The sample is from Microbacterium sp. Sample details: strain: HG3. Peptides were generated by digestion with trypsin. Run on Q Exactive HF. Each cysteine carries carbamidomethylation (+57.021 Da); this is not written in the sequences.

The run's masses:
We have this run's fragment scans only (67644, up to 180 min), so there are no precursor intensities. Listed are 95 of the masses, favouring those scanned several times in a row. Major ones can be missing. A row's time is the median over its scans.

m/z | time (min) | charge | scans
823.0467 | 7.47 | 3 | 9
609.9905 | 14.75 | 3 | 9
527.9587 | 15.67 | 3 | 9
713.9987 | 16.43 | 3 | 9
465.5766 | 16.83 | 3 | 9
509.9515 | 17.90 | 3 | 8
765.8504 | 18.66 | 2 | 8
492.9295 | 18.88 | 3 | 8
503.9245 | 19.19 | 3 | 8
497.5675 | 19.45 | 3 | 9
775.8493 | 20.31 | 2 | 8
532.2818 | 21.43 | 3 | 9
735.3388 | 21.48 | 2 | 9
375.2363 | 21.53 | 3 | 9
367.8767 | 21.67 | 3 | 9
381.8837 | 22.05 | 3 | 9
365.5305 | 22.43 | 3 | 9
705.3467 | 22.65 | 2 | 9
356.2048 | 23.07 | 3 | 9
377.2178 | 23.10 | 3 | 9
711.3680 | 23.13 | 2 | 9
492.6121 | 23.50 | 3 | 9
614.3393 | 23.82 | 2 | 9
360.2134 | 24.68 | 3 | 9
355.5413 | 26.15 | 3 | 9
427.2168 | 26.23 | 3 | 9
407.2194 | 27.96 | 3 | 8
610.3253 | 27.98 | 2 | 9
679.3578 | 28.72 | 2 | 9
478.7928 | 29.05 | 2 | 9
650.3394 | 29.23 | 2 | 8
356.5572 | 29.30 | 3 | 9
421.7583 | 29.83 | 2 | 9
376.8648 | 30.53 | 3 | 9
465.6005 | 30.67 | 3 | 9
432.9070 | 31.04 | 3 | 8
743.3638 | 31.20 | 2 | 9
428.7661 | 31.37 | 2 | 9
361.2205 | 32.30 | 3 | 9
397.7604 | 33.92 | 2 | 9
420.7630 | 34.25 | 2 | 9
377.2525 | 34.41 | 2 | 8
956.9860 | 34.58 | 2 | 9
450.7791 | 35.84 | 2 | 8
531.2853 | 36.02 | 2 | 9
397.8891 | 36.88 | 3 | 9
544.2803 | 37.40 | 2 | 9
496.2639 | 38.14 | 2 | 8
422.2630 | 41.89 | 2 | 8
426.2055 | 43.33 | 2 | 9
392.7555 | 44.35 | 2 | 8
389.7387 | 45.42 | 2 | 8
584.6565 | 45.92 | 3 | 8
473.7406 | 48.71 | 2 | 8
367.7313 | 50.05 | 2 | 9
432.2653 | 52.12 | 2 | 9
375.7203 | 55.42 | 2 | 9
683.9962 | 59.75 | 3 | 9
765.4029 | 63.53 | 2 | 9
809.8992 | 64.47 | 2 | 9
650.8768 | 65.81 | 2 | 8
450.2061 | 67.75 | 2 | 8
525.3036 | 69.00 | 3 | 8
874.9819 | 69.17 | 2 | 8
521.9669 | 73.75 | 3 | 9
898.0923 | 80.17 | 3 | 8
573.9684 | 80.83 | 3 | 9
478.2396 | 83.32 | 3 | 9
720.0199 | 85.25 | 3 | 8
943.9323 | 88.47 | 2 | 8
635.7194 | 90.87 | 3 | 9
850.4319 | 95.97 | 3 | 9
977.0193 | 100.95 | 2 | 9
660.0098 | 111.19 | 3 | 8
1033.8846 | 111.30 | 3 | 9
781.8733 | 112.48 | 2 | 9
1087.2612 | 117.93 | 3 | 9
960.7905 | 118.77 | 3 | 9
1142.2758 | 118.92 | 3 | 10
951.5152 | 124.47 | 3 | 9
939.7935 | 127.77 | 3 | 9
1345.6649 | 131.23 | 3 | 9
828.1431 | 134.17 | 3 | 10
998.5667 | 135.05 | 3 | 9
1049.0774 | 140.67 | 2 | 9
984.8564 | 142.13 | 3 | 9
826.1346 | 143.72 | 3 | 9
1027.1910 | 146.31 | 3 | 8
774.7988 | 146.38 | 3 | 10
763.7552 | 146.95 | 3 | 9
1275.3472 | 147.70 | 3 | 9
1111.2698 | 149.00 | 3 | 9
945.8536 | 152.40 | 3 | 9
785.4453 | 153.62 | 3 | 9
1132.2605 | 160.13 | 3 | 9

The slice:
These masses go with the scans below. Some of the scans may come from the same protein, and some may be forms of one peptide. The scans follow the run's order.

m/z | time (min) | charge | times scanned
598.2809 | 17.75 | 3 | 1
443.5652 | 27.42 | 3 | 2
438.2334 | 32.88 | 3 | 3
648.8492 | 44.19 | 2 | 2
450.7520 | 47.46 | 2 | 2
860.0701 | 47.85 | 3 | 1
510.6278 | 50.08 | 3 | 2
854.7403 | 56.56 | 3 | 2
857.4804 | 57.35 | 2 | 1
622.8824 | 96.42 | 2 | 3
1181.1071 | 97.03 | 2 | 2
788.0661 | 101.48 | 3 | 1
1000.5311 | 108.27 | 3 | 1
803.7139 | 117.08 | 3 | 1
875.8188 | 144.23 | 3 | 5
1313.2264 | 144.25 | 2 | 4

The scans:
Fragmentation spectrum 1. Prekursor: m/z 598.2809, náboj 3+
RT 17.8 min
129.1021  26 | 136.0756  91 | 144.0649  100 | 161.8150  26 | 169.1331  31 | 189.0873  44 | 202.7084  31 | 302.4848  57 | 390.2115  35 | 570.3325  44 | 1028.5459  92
Rank 1: DTYM[Oxidation]THPVSNQLSQR - tentative, 60%
Peak assignments: 136.0756 [imm(Y)]; 189.0873 [a2+]; 390.2115 [y3+]; 1028.5459 [y9+]

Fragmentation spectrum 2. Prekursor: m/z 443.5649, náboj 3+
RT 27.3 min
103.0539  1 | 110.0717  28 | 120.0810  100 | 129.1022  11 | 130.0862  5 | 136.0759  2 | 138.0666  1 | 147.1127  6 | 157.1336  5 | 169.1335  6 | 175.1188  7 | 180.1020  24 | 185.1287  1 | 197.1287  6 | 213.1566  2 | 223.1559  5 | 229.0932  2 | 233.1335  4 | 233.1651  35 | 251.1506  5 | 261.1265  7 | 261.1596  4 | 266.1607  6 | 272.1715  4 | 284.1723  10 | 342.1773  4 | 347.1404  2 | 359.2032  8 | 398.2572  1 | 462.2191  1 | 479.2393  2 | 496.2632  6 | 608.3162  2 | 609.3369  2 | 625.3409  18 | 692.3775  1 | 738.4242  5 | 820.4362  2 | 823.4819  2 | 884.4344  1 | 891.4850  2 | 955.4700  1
Rank 1: IM[Oxidation]LAGAM[Oxidation]IHSPR - confident, 99%
From: ATP-binding cassette domain-containing protein (PWF71_05685, A0AAJ5VDD9, Microbacterium maritypicum)
Peak assignments: 110.0717 [imm(H)]; 175.1188 [y1+]; 180.1020 [y3++]; 197.1287 [b2-CH4SO+]; 233.1335 [a2+]; 261.1265 [b2+]; 272.1715 [y2+]; 342.1773 [y3-NH3+]; 347.1404 [int. AGAM[Oxidation]]; 359.2032 [y3+]; 479.2393 [y4-NH3+]; 496.2632 [y4+]; 609.3369 [y5+]; 820.4362 [y8-CH4SO+]; 884.4344 [y8+]; 955.4700 [y9+]

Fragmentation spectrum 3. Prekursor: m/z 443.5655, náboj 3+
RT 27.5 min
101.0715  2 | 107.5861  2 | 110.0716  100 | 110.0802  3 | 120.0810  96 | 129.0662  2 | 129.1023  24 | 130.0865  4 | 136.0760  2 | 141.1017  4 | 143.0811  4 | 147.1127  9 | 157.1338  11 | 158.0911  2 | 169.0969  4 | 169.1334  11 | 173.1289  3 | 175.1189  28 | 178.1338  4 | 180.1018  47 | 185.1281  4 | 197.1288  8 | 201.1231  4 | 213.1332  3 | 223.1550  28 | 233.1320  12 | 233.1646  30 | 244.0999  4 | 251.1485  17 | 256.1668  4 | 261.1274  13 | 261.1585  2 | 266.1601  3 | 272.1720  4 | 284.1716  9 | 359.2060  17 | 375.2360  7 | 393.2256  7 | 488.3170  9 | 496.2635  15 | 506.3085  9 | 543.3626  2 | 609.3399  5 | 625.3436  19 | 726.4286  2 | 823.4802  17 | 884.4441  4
The same precursor as scan 2 and at about the same time. Recurring here: that scan's b2+, y1+, y2+, y3+, y4+, y5+ and y8+.
Rank 1: IM[Oxidation]LAGAM[Oxidation]IHSPR - confident, 99%
From: ATP-binding cassette domain-containing protein (PWF71_05685, A0AAJ5VDD9, Microbacterium maritypicum)
Peak assignments: 110.0716 [imm(H)]; 158.0911 [y1-NH3+]; 175.1189 [y1+]; 197.1288 [b2-CH4SO+]; 233.1320 [a2+]; 261.1274 [b2+]; 272.1720 [y2+]; 359.2060 [y3+]; 496.2635 [y4+]; 609.3399 [y5+]; 884.4441 [y8+]

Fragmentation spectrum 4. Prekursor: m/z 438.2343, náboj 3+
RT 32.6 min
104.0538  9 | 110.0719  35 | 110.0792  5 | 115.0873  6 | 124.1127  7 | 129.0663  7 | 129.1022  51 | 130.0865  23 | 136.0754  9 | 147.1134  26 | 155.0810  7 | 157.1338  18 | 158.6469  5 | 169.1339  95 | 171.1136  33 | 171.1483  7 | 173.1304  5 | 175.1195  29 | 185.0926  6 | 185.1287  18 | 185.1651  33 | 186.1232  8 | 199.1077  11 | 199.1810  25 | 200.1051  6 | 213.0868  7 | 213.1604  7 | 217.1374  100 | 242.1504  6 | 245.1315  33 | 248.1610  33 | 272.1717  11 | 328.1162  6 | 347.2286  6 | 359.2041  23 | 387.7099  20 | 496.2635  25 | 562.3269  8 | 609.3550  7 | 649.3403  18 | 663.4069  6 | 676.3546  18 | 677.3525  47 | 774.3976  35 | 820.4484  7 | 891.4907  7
Compared with scan 2, this peptide measures about 15.99 Da lighter. Recurring here: scan 2's y1+, y2+, y3+ and y4+. Shifted by that mass: that scan's b2+ to 245.1315.
Rank 1: IMLAGAM[Oxidation]IHSPR - confident, 98%
From: ATP-binding cassette domain-containing protein (PWF71_05685, A0AAJ5VDD9, Microbacterium maritypicum)
Peak assignments: 104.0538 [imm(M)]; 110.0719 [imm(H)]; 175.1195 [y1+]; 200.1051 [int. AGA]; 217.1374 [a2+]; 242.1504 [int. LAG]; 245.1315 [b2+]; 272.1717 [y2+]; 359.2041 [y3+]; 496.2635 [y4+]; 820.4484 [y8-CH4SO+]

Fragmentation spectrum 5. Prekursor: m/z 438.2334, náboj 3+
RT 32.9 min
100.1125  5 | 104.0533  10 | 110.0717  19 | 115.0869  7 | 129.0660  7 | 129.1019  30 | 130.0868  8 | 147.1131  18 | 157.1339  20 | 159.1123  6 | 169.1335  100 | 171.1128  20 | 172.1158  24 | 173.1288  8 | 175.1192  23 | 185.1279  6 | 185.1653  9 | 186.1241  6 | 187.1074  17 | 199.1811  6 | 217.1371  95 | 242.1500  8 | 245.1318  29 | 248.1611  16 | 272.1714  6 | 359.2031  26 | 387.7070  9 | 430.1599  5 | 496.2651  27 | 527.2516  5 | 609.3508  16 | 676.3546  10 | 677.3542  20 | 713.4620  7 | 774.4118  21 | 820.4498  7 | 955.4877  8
The same precursor as scan 4 and at about the same time. Shared peaks include scan 4's b2+, y1+, y2+, y3+ and y4+.
Rank 1: IMLAGAM[Oxidation]IHSPR - confident, 99%
From: ATP-binding cassette domain-containing protein (PWF71_05685, A0AAJ5VDD9, Microbacterium maritypicum)
Peak assignments: 104.0533 [imm(M)]; 110.0717 [imm(H)]; 175.1192 [y1+]; 217.1371 [a2+]; 242.1500 [int. LAG]; 245.1318 [b2+]; 272.1714 [y2+]; 359.2031 [y3+]; 496.2651 [y4+]; 609.3508 [y5+]; 955.4877 [y9+]

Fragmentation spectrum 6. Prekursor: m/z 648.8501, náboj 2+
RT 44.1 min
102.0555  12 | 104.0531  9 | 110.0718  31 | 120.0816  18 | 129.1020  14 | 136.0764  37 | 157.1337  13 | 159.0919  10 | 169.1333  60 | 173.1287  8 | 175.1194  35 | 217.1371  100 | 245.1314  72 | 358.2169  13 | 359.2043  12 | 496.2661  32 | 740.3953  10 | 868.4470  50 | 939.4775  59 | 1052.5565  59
Against scan 5, the neutral mass is about 15.99 Da lighter. Shared peaks include scan 5's b2+, y1+, y3+ and y4+. Shifted by that mass: scan 5's y9+ to 939.4775.
Rank 1: IMLAGAMIHSPR - confident, 99%
From: ATP-binding cassette domain-containing protein (PWF71_05685, A0AAJ5VDD9, Microbacterium maritypicum)
Peak assignments: 104.0531 [imm(M)]; 110.0718 [imm(H)]; 175.1194 [y1+]; 217.1371 [a2+]; 245.1314 [b2+]; 358.2169 [b3+]; 359.2043 [y3+]; 496.2661 [y4+]; 740.3953 [y6+]; 868.4470 [y8+]; 939.4775 [y9+]; 1052.5565 [y10+]

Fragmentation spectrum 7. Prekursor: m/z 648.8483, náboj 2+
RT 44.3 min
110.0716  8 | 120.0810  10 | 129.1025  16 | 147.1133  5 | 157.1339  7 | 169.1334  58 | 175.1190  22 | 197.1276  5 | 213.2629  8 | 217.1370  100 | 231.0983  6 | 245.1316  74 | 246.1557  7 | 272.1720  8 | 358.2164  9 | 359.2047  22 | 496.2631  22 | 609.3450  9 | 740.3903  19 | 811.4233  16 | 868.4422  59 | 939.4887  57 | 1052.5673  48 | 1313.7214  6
The same precursor as scan 6 and at about the same time. Recurring here: that scan's b3+, y1+, y3+, y4+, y6+, y8+, y9+ and y10+.
Rank 1: IMLAGAMIHSPR - confident, 99%
From: ATP-binding cassette domain-containing protein (PWF71_05685, A0AAJ5VDD9, Microbacterium maritypicum)
Peak assignments: 110.0716 [imm(H)]; 175.1190 [y1+]; 217.1370 [a2+]; 245.1316 [b2+]; 272.1720 [y2+]; 358.2164 [b3+]; 359.2047 [y3+]; 496.2631 [y4+]; 609.3450 [y5+]; 740.3903 [y6+]; 811.4233 [y7+]; 868.4422 [y8+]; 939.4887 [y9+]; 1052.5673 [y10+]

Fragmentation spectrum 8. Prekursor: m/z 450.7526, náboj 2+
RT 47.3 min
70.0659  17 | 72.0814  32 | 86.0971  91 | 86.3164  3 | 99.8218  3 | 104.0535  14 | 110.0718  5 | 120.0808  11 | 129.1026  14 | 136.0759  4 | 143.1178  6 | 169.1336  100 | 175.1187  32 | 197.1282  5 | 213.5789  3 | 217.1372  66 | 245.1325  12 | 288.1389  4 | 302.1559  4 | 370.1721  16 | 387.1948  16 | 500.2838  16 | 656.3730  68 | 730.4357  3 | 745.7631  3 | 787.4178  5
Rank 1: LMGVLPDR - confident, 99%
From: ATP-binding cassette domain-containing protein (PWF71_05685, A0AAJ5VDD9, Microbacterium maritypicum)
Peak assignments: 70.0659 [imm(P)]; 72.0814 [imm(V)]; 86.0971 [imm(L/I)]; 104.0535 [imm(M)]; 175.1187 [y1+]; 217.1372 [a2+]; 245.1325 [b2+]; 288.1389 [int. MGV]; 302.1559 [b3+]; 370.1721 [y3-NH3+]; 387.1948 [y3+]; 500.2838 [y4+]; 656.3730 [y6+]; 787.4178 [y7+]

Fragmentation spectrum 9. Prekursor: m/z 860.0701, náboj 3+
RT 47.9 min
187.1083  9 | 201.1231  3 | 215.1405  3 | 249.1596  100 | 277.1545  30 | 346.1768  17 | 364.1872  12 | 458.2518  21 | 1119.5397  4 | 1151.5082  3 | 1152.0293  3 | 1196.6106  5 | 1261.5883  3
Rank 1: YISVDGGM[Oxidation]SDNARPALYGAQYSAR - tentative, 60%
From: Diaminopimelate decarboxylase (lysA, A0AAD3X6Q1, Microbacterium maritypicum), if the peptide is right
Peak assignments: 187.1083 [int. SV]; 201.1231 [int. IS]; 249.1596 [a2+]; 277.1545 [b2+]; 346.1768 [b3-H2O+]; 364.1872 [b3+]; 1151.5082 [y22++]; 1196.6106 [y11+]

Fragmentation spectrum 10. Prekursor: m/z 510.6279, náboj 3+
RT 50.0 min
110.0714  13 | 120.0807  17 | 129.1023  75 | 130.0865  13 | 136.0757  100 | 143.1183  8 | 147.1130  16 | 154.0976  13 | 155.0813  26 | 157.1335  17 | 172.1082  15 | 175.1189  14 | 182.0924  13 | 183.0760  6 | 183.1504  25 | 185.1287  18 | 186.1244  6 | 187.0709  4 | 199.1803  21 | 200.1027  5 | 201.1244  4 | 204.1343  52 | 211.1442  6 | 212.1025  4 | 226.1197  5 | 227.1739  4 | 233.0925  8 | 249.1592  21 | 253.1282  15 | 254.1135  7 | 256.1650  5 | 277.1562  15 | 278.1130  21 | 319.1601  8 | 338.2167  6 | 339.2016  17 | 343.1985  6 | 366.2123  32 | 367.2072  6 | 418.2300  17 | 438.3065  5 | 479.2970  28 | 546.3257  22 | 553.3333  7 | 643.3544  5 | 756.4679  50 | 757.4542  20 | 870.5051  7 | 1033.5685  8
Rank 1: QAALIYNPIKVDGK - confident, 99%
Peak assignments: 129.1023 [y1-H2O+]; 130.0865 [y1-NH3+]; 136.0757 [imm(Y)]; 147.1130 [y1+]; 157.1335 [int. AL-CO]; 172.1082 [a2+]; 182.0924 [b2-H2O+]; 183.0760 [b2-NH3+]; 183.1504 [int. PI-CO]; 185.1287 [int. AL]; 186.1244 [y2-H2O+]; 199.1803 [int. LI-CO]; 200.1027 [b2+]; 204.1343 [y2+]; 211.1442 [int. PI]; 212.1025 [int. NP]; 227.1739 [int. LI]; 249.1592 [int. IY-CO]; 253.1282 [b3-H2O+]; 254.1135 [b3-NH3+]; 256.1650 [int. AAL]; 277.1562 [int. IY]; 278.1130 [int. YN]; 319.1601 [y3+]; 343.1985 [int. KVD]; 366.2123 [b4-H2O+]; 418.2300 [y4+]; 438.3065 [int. PIKV]; 479.2970 [b5-H2O+]; 546.3257 [y5+]; 553.3333 [int. PIKVD]; 756.4679 [y7+]; 870.5051 [y8+]; 1033.5685 [y9+]

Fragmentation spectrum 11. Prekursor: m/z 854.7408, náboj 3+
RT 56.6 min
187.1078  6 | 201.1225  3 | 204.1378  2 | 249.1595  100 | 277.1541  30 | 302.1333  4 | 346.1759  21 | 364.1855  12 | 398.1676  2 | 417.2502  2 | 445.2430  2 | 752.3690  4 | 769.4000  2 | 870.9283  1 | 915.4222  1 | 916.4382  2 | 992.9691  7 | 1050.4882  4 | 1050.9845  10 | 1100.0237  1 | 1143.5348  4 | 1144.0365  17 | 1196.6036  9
Rank 1: YISVDGGMSDNARPALYGAQYSAR - fairly confident, 90%
From: Diaminopimelate decarboxylase (lysA, A0AAD3X6Q1, Microbacterium maritypicum)
Peak assignments: 187.1078 [int. SV]; 201.1225 [int. IS]; 249.1595 [a2+]; 277.1541 [b2+]; 302.1333 [int. SVD]; 346.1759 [b3-H2O+]; 364.1855 [b3+]; 445.2430 [b4-H2O+]; 752.3690 [y7+]; 769.4000 [y14++]; 915.4222 [y8+]; 992.9691 [y19++]; 1050.4882 [y20++]; 1100.0237 [y21++]; 1143.5348 [y22++]; 1196.6036 [y11+]

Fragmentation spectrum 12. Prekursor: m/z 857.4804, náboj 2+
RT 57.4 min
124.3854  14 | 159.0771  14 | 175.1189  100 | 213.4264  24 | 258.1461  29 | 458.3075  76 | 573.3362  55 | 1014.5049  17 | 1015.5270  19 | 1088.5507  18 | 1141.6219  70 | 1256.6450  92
Rank 1: SAVIVRGETIDDVLAR - fairly confident, 90%
From: Diaminopimelate decarboxylase (lysA, A0AAD3X6Q1, Microbacterium maritypicum)
Peak assignments: 159.0771 [b2+]; 175.1189 [y1+]; 258.1461 [b3+]; 458.3075 [y4+]; 573.3362 [y5+]; 1014.5049 [y9-NH3+]; 1088.5507 [y10+]; 1141.6219 [b11+]; 1256.6450 [b12+]

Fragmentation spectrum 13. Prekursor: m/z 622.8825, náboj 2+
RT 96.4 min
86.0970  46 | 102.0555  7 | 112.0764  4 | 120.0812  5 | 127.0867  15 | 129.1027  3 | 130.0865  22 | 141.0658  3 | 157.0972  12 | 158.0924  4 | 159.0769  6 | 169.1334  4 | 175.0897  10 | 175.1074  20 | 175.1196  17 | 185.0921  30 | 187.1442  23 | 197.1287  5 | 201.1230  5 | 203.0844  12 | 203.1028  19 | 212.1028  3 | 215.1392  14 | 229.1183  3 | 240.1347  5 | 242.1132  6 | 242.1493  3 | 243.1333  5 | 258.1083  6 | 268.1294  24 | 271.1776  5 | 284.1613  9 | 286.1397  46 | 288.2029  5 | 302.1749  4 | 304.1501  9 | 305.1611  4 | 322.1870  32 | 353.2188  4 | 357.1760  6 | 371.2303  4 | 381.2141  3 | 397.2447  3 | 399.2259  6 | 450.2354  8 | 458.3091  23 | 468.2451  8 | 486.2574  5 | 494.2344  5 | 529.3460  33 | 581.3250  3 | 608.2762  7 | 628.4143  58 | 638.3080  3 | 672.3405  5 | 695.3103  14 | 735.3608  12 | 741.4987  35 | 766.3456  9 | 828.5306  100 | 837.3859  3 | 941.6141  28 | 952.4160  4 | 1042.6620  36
Rank 1: TTTLSIVAGLLR - confident, 99%
From: ATP-binding cassette domain-containing protein (PWF71_05685, A0AAJ5VDD9, Microbacterium maritypicum)
Peak assignments: 86.0970 [imm(L/I)]; 158.0924 [y1-NH3+]; 175.1074 [a2+]; 175.1196 [y1+]; 185.0921 [b2-H2O+]; 187.1442 [int. TL-CO]; 197.1287 [int. TL-H2O]; 201.1230 [int. LS]; 203.1028 [b2+]; 215.1392 [int. TL]; 242.1493 [int. AGL]; 271.1776 [y2-NH3+]; 286.1397 [b3-H2O+]; 288.2029 [y2+]; 304.1501 [b3+]; 371.2303 [int. SIVA]; 399.2259 [b4-H2O+]; 458.3091 [y4+]; 486.2574 [b5-H2O+]; 529.3460 [y5+]; 628.4143 [y6+]; 741.4987 [y7+]; 828.5306 [y8+]; 941.6141 [y9+]; 1042.6620 [y10+]

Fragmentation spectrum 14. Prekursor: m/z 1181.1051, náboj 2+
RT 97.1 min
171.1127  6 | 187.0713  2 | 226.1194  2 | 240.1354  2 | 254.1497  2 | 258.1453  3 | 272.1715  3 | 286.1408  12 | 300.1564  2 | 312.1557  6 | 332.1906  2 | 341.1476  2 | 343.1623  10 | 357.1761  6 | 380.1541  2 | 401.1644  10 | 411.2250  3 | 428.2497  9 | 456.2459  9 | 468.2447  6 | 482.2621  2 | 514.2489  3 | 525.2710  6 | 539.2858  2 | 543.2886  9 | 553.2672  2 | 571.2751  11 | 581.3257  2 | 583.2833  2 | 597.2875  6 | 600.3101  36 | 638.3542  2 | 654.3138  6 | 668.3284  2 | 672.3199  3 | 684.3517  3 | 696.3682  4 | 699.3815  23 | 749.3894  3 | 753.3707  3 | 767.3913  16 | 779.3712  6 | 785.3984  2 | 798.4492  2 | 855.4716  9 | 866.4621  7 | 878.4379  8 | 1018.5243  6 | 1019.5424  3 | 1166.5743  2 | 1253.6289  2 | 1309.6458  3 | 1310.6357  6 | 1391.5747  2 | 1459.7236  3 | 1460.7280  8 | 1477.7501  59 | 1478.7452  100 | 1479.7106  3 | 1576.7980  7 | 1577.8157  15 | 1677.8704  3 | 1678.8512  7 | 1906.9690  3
Rank 1: AVDGIDLTVPAGSFYGVVGPNGAGK - confident, 99%
From: ATP-binding cassette domain-containing protein (PWF71_05685, A0AAJ5VDD9, Microbacterium maritypicum)
Peak assignments: 171.1127 [b2+]; 226.1194 [int. PAG]; 254.1497 [int. VGP]; 258.1453 [a3+]; 286.1408 [b3+]; 332.1906 [y4+]; 343.1623 [b4+]; 401.1644 [int. DGID]; 428.2497 [a5+]; 456.2459 [b5+]; 543.2886 [y6+]; 553.2672 [b6-H2O+]; 571.2751 [b6+]; 583.2833 [y7-NH3+]; 600.3101 [y7+]; 684.3517 [b7+]; 699.3815 [y8+]; 767.3913 [b8-H2O+]; 785.3984 [b8+]; 798.4492 [y9+]; 855.4716 [y10+]; 866.4621 [b9-H2O+]; 1018.5243 [y11+]; 1309.6458 [y14+]; 1459.7236 [y16-H2O+]; 1460.7280 [y16-NH3+]; 1477.7501 [y16+]; 1478.7452 [y16+ iso1]; 1576.7980 [y17+]; 1677.8704 [y18+]

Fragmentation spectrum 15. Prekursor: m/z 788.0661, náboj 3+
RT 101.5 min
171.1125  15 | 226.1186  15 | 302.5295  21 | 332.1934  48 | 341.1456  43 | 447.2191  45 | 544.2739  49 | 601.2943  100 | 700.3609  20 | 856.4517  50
Relative to scan 14, the neutral mass is about 0.98 Da heavier. Shared peaks include that scan's b2+ and y4+. Shifted by that mass: scan 14's y6+ to 544.2739, y7+ to 601.2943, y8+ to 700.3609, y10+ to 856.4517.
Rank 1: AVDGIDLTVPAGSFYGVVGPN[Deamidated]GAGK - fairly confident, 90%
From: ATP-binding cassette domain-containing protein (PWF71_05685, A0AAJ5VDD9, Microbacterium maritypicum)
Peak assignments: 171.1125 [b2+]; 226.1186 [int. PAG]; 332.1934 [y4+]; 341.1456 [int. PN[Deamidated]GA]; 447.2191 [y5+]; 544.2739 [y6+]; 601.2943 [y7+]; 700.3609 [y8+]; 856.4517 [y10+]

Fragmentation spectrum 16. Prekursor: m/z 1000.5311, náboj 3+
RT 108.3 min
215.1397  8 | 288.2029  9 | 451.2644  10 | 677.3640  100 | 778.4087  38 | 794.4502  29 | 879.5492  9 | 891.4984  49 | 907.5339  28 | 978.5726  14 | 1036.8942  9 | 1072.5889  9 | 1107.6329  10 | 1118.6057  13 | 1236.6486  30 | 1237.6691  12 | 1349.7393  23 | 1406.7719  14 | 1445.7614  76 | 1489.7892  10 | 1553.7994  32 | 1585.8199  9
Rank 1: AARPVVEAIAEELGM[Oxidation]PTENLLTPEYLR as its M+1 isotope - confident, 99%
Peak assignments: 215.1397 [int. LT]; 288.2029 [y2+]; 451.2644 [y3+]; 677.3640 [y5+]; 778.4087 [y6+]; 794.4502 [b8+]; 891.4984 [y7+]; 907.5339 [b9+]; 978.5726 [b10+]; 1236.6486 [b12+]; 1349.7393 [b13+]; 1406.7719 [b14+]; 1445.7614 [y12+]; 1553.7994 [b15+]; 1585.8199 [y14-CH4SO+]

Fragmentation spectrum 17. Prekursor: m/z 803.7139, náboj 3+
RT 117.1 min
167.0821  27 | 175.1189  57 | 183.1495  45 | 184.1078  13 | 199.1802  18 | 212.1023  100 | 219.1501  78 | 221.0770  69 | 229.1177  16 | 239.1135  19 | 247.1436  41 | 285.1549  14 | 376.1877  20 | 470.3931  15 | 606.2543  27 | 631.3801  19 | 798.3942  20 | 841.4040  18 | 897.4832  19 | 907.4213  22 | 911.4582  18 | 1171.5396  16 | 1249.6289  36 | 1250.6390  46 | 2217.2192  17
Rank 1: FVELAGSSGEVEGLEWLHTFSD - tentative, 60%
From: ATP-binding cassette domain-containing protein (PWF71_05685, A0AAJ5VDD9, Microbacterium maritypicum), if the peptide is right
Peak assignments: 219.1501 [a2+]; 221.0770 [y2+]; 247.1436 [b2+]; 376.1877 [b3+]; 606.2543 [y5+]

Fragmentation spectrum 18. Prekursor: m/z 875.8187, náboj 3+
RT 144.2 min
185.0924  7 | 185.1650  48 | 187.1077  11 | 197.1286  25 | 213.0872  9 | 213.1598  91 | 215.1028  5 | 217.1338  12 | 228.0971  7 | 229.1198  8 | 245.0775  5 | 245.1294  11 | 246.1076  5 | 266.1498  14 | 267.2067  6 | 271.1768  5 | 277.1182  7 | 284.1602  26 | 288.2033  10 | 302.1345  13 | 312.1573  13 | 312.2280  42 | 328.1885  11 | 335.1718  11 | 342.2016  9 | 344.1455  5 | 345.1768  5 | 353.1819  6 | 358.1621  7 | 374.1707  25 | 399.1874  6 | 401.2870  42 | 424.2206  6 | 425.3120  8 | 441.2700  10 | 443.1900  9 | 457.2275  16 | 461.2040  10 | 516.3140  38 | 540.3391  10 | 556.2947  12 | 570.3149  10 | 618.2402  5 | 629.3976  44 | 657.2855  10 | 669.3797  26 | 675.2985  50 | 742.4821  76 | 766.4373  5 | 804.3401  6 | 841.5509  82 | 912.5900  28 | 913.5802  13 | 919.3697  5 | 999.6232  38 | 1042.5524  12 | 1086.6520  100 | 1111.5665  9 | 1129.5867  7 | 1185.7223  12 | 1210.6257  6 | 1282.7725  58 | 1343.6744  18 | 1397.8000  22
Rank 1: VLVLDEPFESVDPVSSAVILDILR - confident, 99%
From: ATP-binding cassette domain-containing protein (PWF71_05685, A0AAJ5VDD9, Microbacterium maritypicum)
Peak assignments: 185.0924 [int. DP-CO]; 185.1650 [a2+]; 187.1077 [int. SV]; 197.1286 [int. PV]; 213.0872 [int. DP]; 213.1598 [b2+]; 215.1028 [int. VD]; 217.1338 [int. PF-CO]; 228.0971 [int. SSA-H2O]; 229.1198 [int. LD]; 245.0775 [int. DE]; 245.1294 [int. PF]; 246.1076 [int. SSA]; 266.1498 [int. PVS-H2O]; 271.1768 [y2-NH3+]; 277.1182 [int. FE]; 284.1602 [int. PVS]; 288.2033 [y2+]; 302.1345 [int. SVD]; 312.1573 [int. VDP]; 312.2280 [b3+]; 328.1885 [int. VLD]; 342.2016 [int. ILD]; 345.1768 [int. VSSA]; 358.1621 [int. LDE]; 374.1707 [int. EPF]; 399.1874 [int. SVDP]; 401.2870 [y3+]; 425.3120 [b4+]; 441.2700 [int. LVLD]; 457.2275 [int. VLDE]; 461.2040 [int. PFES]; 516.3140 [y4+]; 540.3391 [b5+]; 629.3976 [y5+]; 669.3797 [b6+]; 675.2985 [int. PFESVD]; 742.4821 [y6+]; 766.4373 [b7+]; 841.5509 [y7+]; 912.5900 [y8+]; 999.6232 [y9+]; 1042.5524 [b9+]; 1086.6520 [y10+]; 1111.5665 [b10-H2O+]; 1129.5867 [b10+]; 1185.7223 [y11+]; 1210.6257 [b11-H2O+]; 1282.7725 [y12+]; 1343.6744 [b12+]; 1397.8000 [y13+]

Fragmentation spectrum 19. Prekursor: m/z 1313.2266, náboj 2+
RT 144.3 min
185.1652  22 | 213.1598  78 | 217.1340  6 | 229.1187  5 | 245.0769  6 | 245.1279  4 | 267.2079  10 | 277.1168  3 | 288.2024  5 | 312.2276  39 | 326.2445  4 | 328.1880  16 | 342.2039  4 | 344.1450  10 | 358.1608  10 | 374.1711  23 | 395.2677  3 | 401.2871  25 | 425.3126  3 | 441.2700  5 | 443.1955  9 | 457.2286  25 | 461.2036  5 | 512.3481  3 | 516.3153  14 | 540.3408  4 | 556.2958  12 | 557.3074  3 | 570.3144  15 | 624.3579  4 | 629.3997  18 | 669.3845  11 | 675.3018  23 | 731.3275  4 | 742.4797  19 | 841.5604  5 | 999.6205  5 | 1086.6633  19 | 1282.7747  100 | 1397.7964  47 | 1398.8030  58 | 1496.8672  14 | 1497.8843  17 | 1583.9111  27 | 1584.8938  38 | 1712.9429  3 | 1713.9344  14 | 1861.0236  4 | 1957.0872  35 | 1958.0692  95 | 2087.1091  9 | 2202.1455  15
The same neutral mass as scan 18, in a different charge state and at about the same time. Shared peaks include that scan's y4+, y5+, y6+, y7+, y9+, y10+, y12+ and y13+.
Rank 1: VLVLDEPFESVDPVSSAVILDILR - confident, 99%
From: ATP-binding cassette domain-containing protein (PWF71_05685, A0AAJ5VDD9, Microbacterium maritypicum)
Peak assignments: 185.1652 [a2+]; 213.1598 [b2+]; 217.1340 [int. PF-CO]; 229.1187 [int. LD]; 245.0769 [int. DE]; 245.1279 [int. PF]; 277.1168 [int. FE]; 288.2024 [y2+]; 312.2276 [b3+]; 326.2445 [int. LVL]; 328.1880 [int. VLD]; 342.2039 [int. ILD]; 358.1608 [int. LDE]; 374.1711 [int. EPF]; 401.2871 [y3+]; 425.3126 [b4+]; 441.2700 [int. LVLD]; 457.2286 [int. VLDE]; 461.2036 [int. PFES]; 512.3481 [a5+]; 516.3153 [y4+]; 540.3408 [b5+]; 629.3997 [y5+]; 669.3845 [b6+]; 675.3018 [int. PFESVD]; 742.4797 [y6+]; 841.5604 [y7+]; 999.6205 [y9+]; 1086.6633 [y10+]; 1282.7747 [y12+]; 1397.7964 [y13+]; 1398.8030 [y13+ iso1]; 1496.8672 [y14+]; 1583.9111 [y15+]; 1712.9429 [y16+]; 1957.0872 [y18+]

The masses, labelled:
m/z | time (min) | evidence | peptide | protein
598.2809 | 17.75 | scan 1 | DTYM[Oxidation]THPVSNQLSQR (uncertain) | -
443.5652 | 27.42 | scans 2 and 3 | IM[Oxidation]LAGAM[Oxidation]IHSPR | ATP-binding cassette domain-containing protein (A0AAJ5VDD9)
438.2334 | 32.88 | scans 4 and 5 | IMLAGAM[Oxidation]IHSPR | ATP-binding cassette domain-containing protein (A0AAJ5VDD9)
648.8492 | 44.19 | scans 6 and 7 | IMLAGAMIHSPR | ATP-binding cassette domain-containing protein (A0AAJ5VDD9)
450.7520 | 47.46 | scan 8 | LMGVLPDR | ATP-binding cassette domain-containing protein (A0AAJ5VDD9)
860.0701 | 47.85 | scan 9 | YISVDGGM[Oxidation]SDNARPALYGAQYSAR (uncertain) | lysA, if the peptide is right
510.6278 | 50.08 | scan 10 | QAALIYNPIKVDGK | -
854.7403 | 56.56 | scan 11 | YISVDGGMSDNARPALYGAQYSAR | lysA
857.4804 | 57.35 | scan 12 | SAVIVRGETIDDVLAR | lysA
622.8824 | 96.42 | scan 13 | TTTLSIVAGLLR | ATP-binding cassette domain-containing protein (A0AAJ5VDD9)
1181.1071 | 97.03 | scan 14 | AVDGIDLTVPAGSFYGVVGPNGAGK | ATP-binding cassette domain-containing protein (A0AAJ5VDD9)
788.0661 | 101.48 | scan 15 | AVDGIDLTVPAGSFYGVVGPN[Deamidated]GAGK | ATP-binding cassette domain-containing protein (A0AAJ5VDD9)
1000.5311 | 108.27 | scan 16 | AARPVVEAIAEELGM[Oxidation]PTENLLTPEYLR as its M+1 isotope | -
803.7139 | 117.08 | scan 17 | FVELAGSSGEVEGLEWLHTFSD (uncertain) | ATP-binding cassette domain-containing protein (A0AAJ5VDD9), if the peptide is right
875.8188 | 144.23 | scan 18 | VLVLDEPFESVDPVSSAVILDILR | ATP-binding cassette domain-containing protein (A0AAJ5VDD9)
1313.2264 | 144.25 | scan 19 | VLVLDEPFESVDPVSSAVILDILR | ATP-binding cassette domain-containing protein (A0AAJ5VDD9)

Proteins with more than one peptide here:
- Scans 2, 3, 4, 5, 6, 7, 8, 13, 14, 15, 18 and 19: 5 peptides of ATP-binding cassette domain-containing protein (PWF71_05685, A0AAJ5VDD9, Microbacterium maritypicum). These scans cover residues 412-448, 471-478 and 537-572 of its 646 residues. Scan 17 may belong here too.
- Scans 11 and 12: 2 peptides of Diaminopimelate decarboxylase (lysA, A0AAD3X6Q1, Microbacterium maritypicum). These scans cover residues 346-369 and 443-458 of its 472 residues. Scan 9 may belong here too.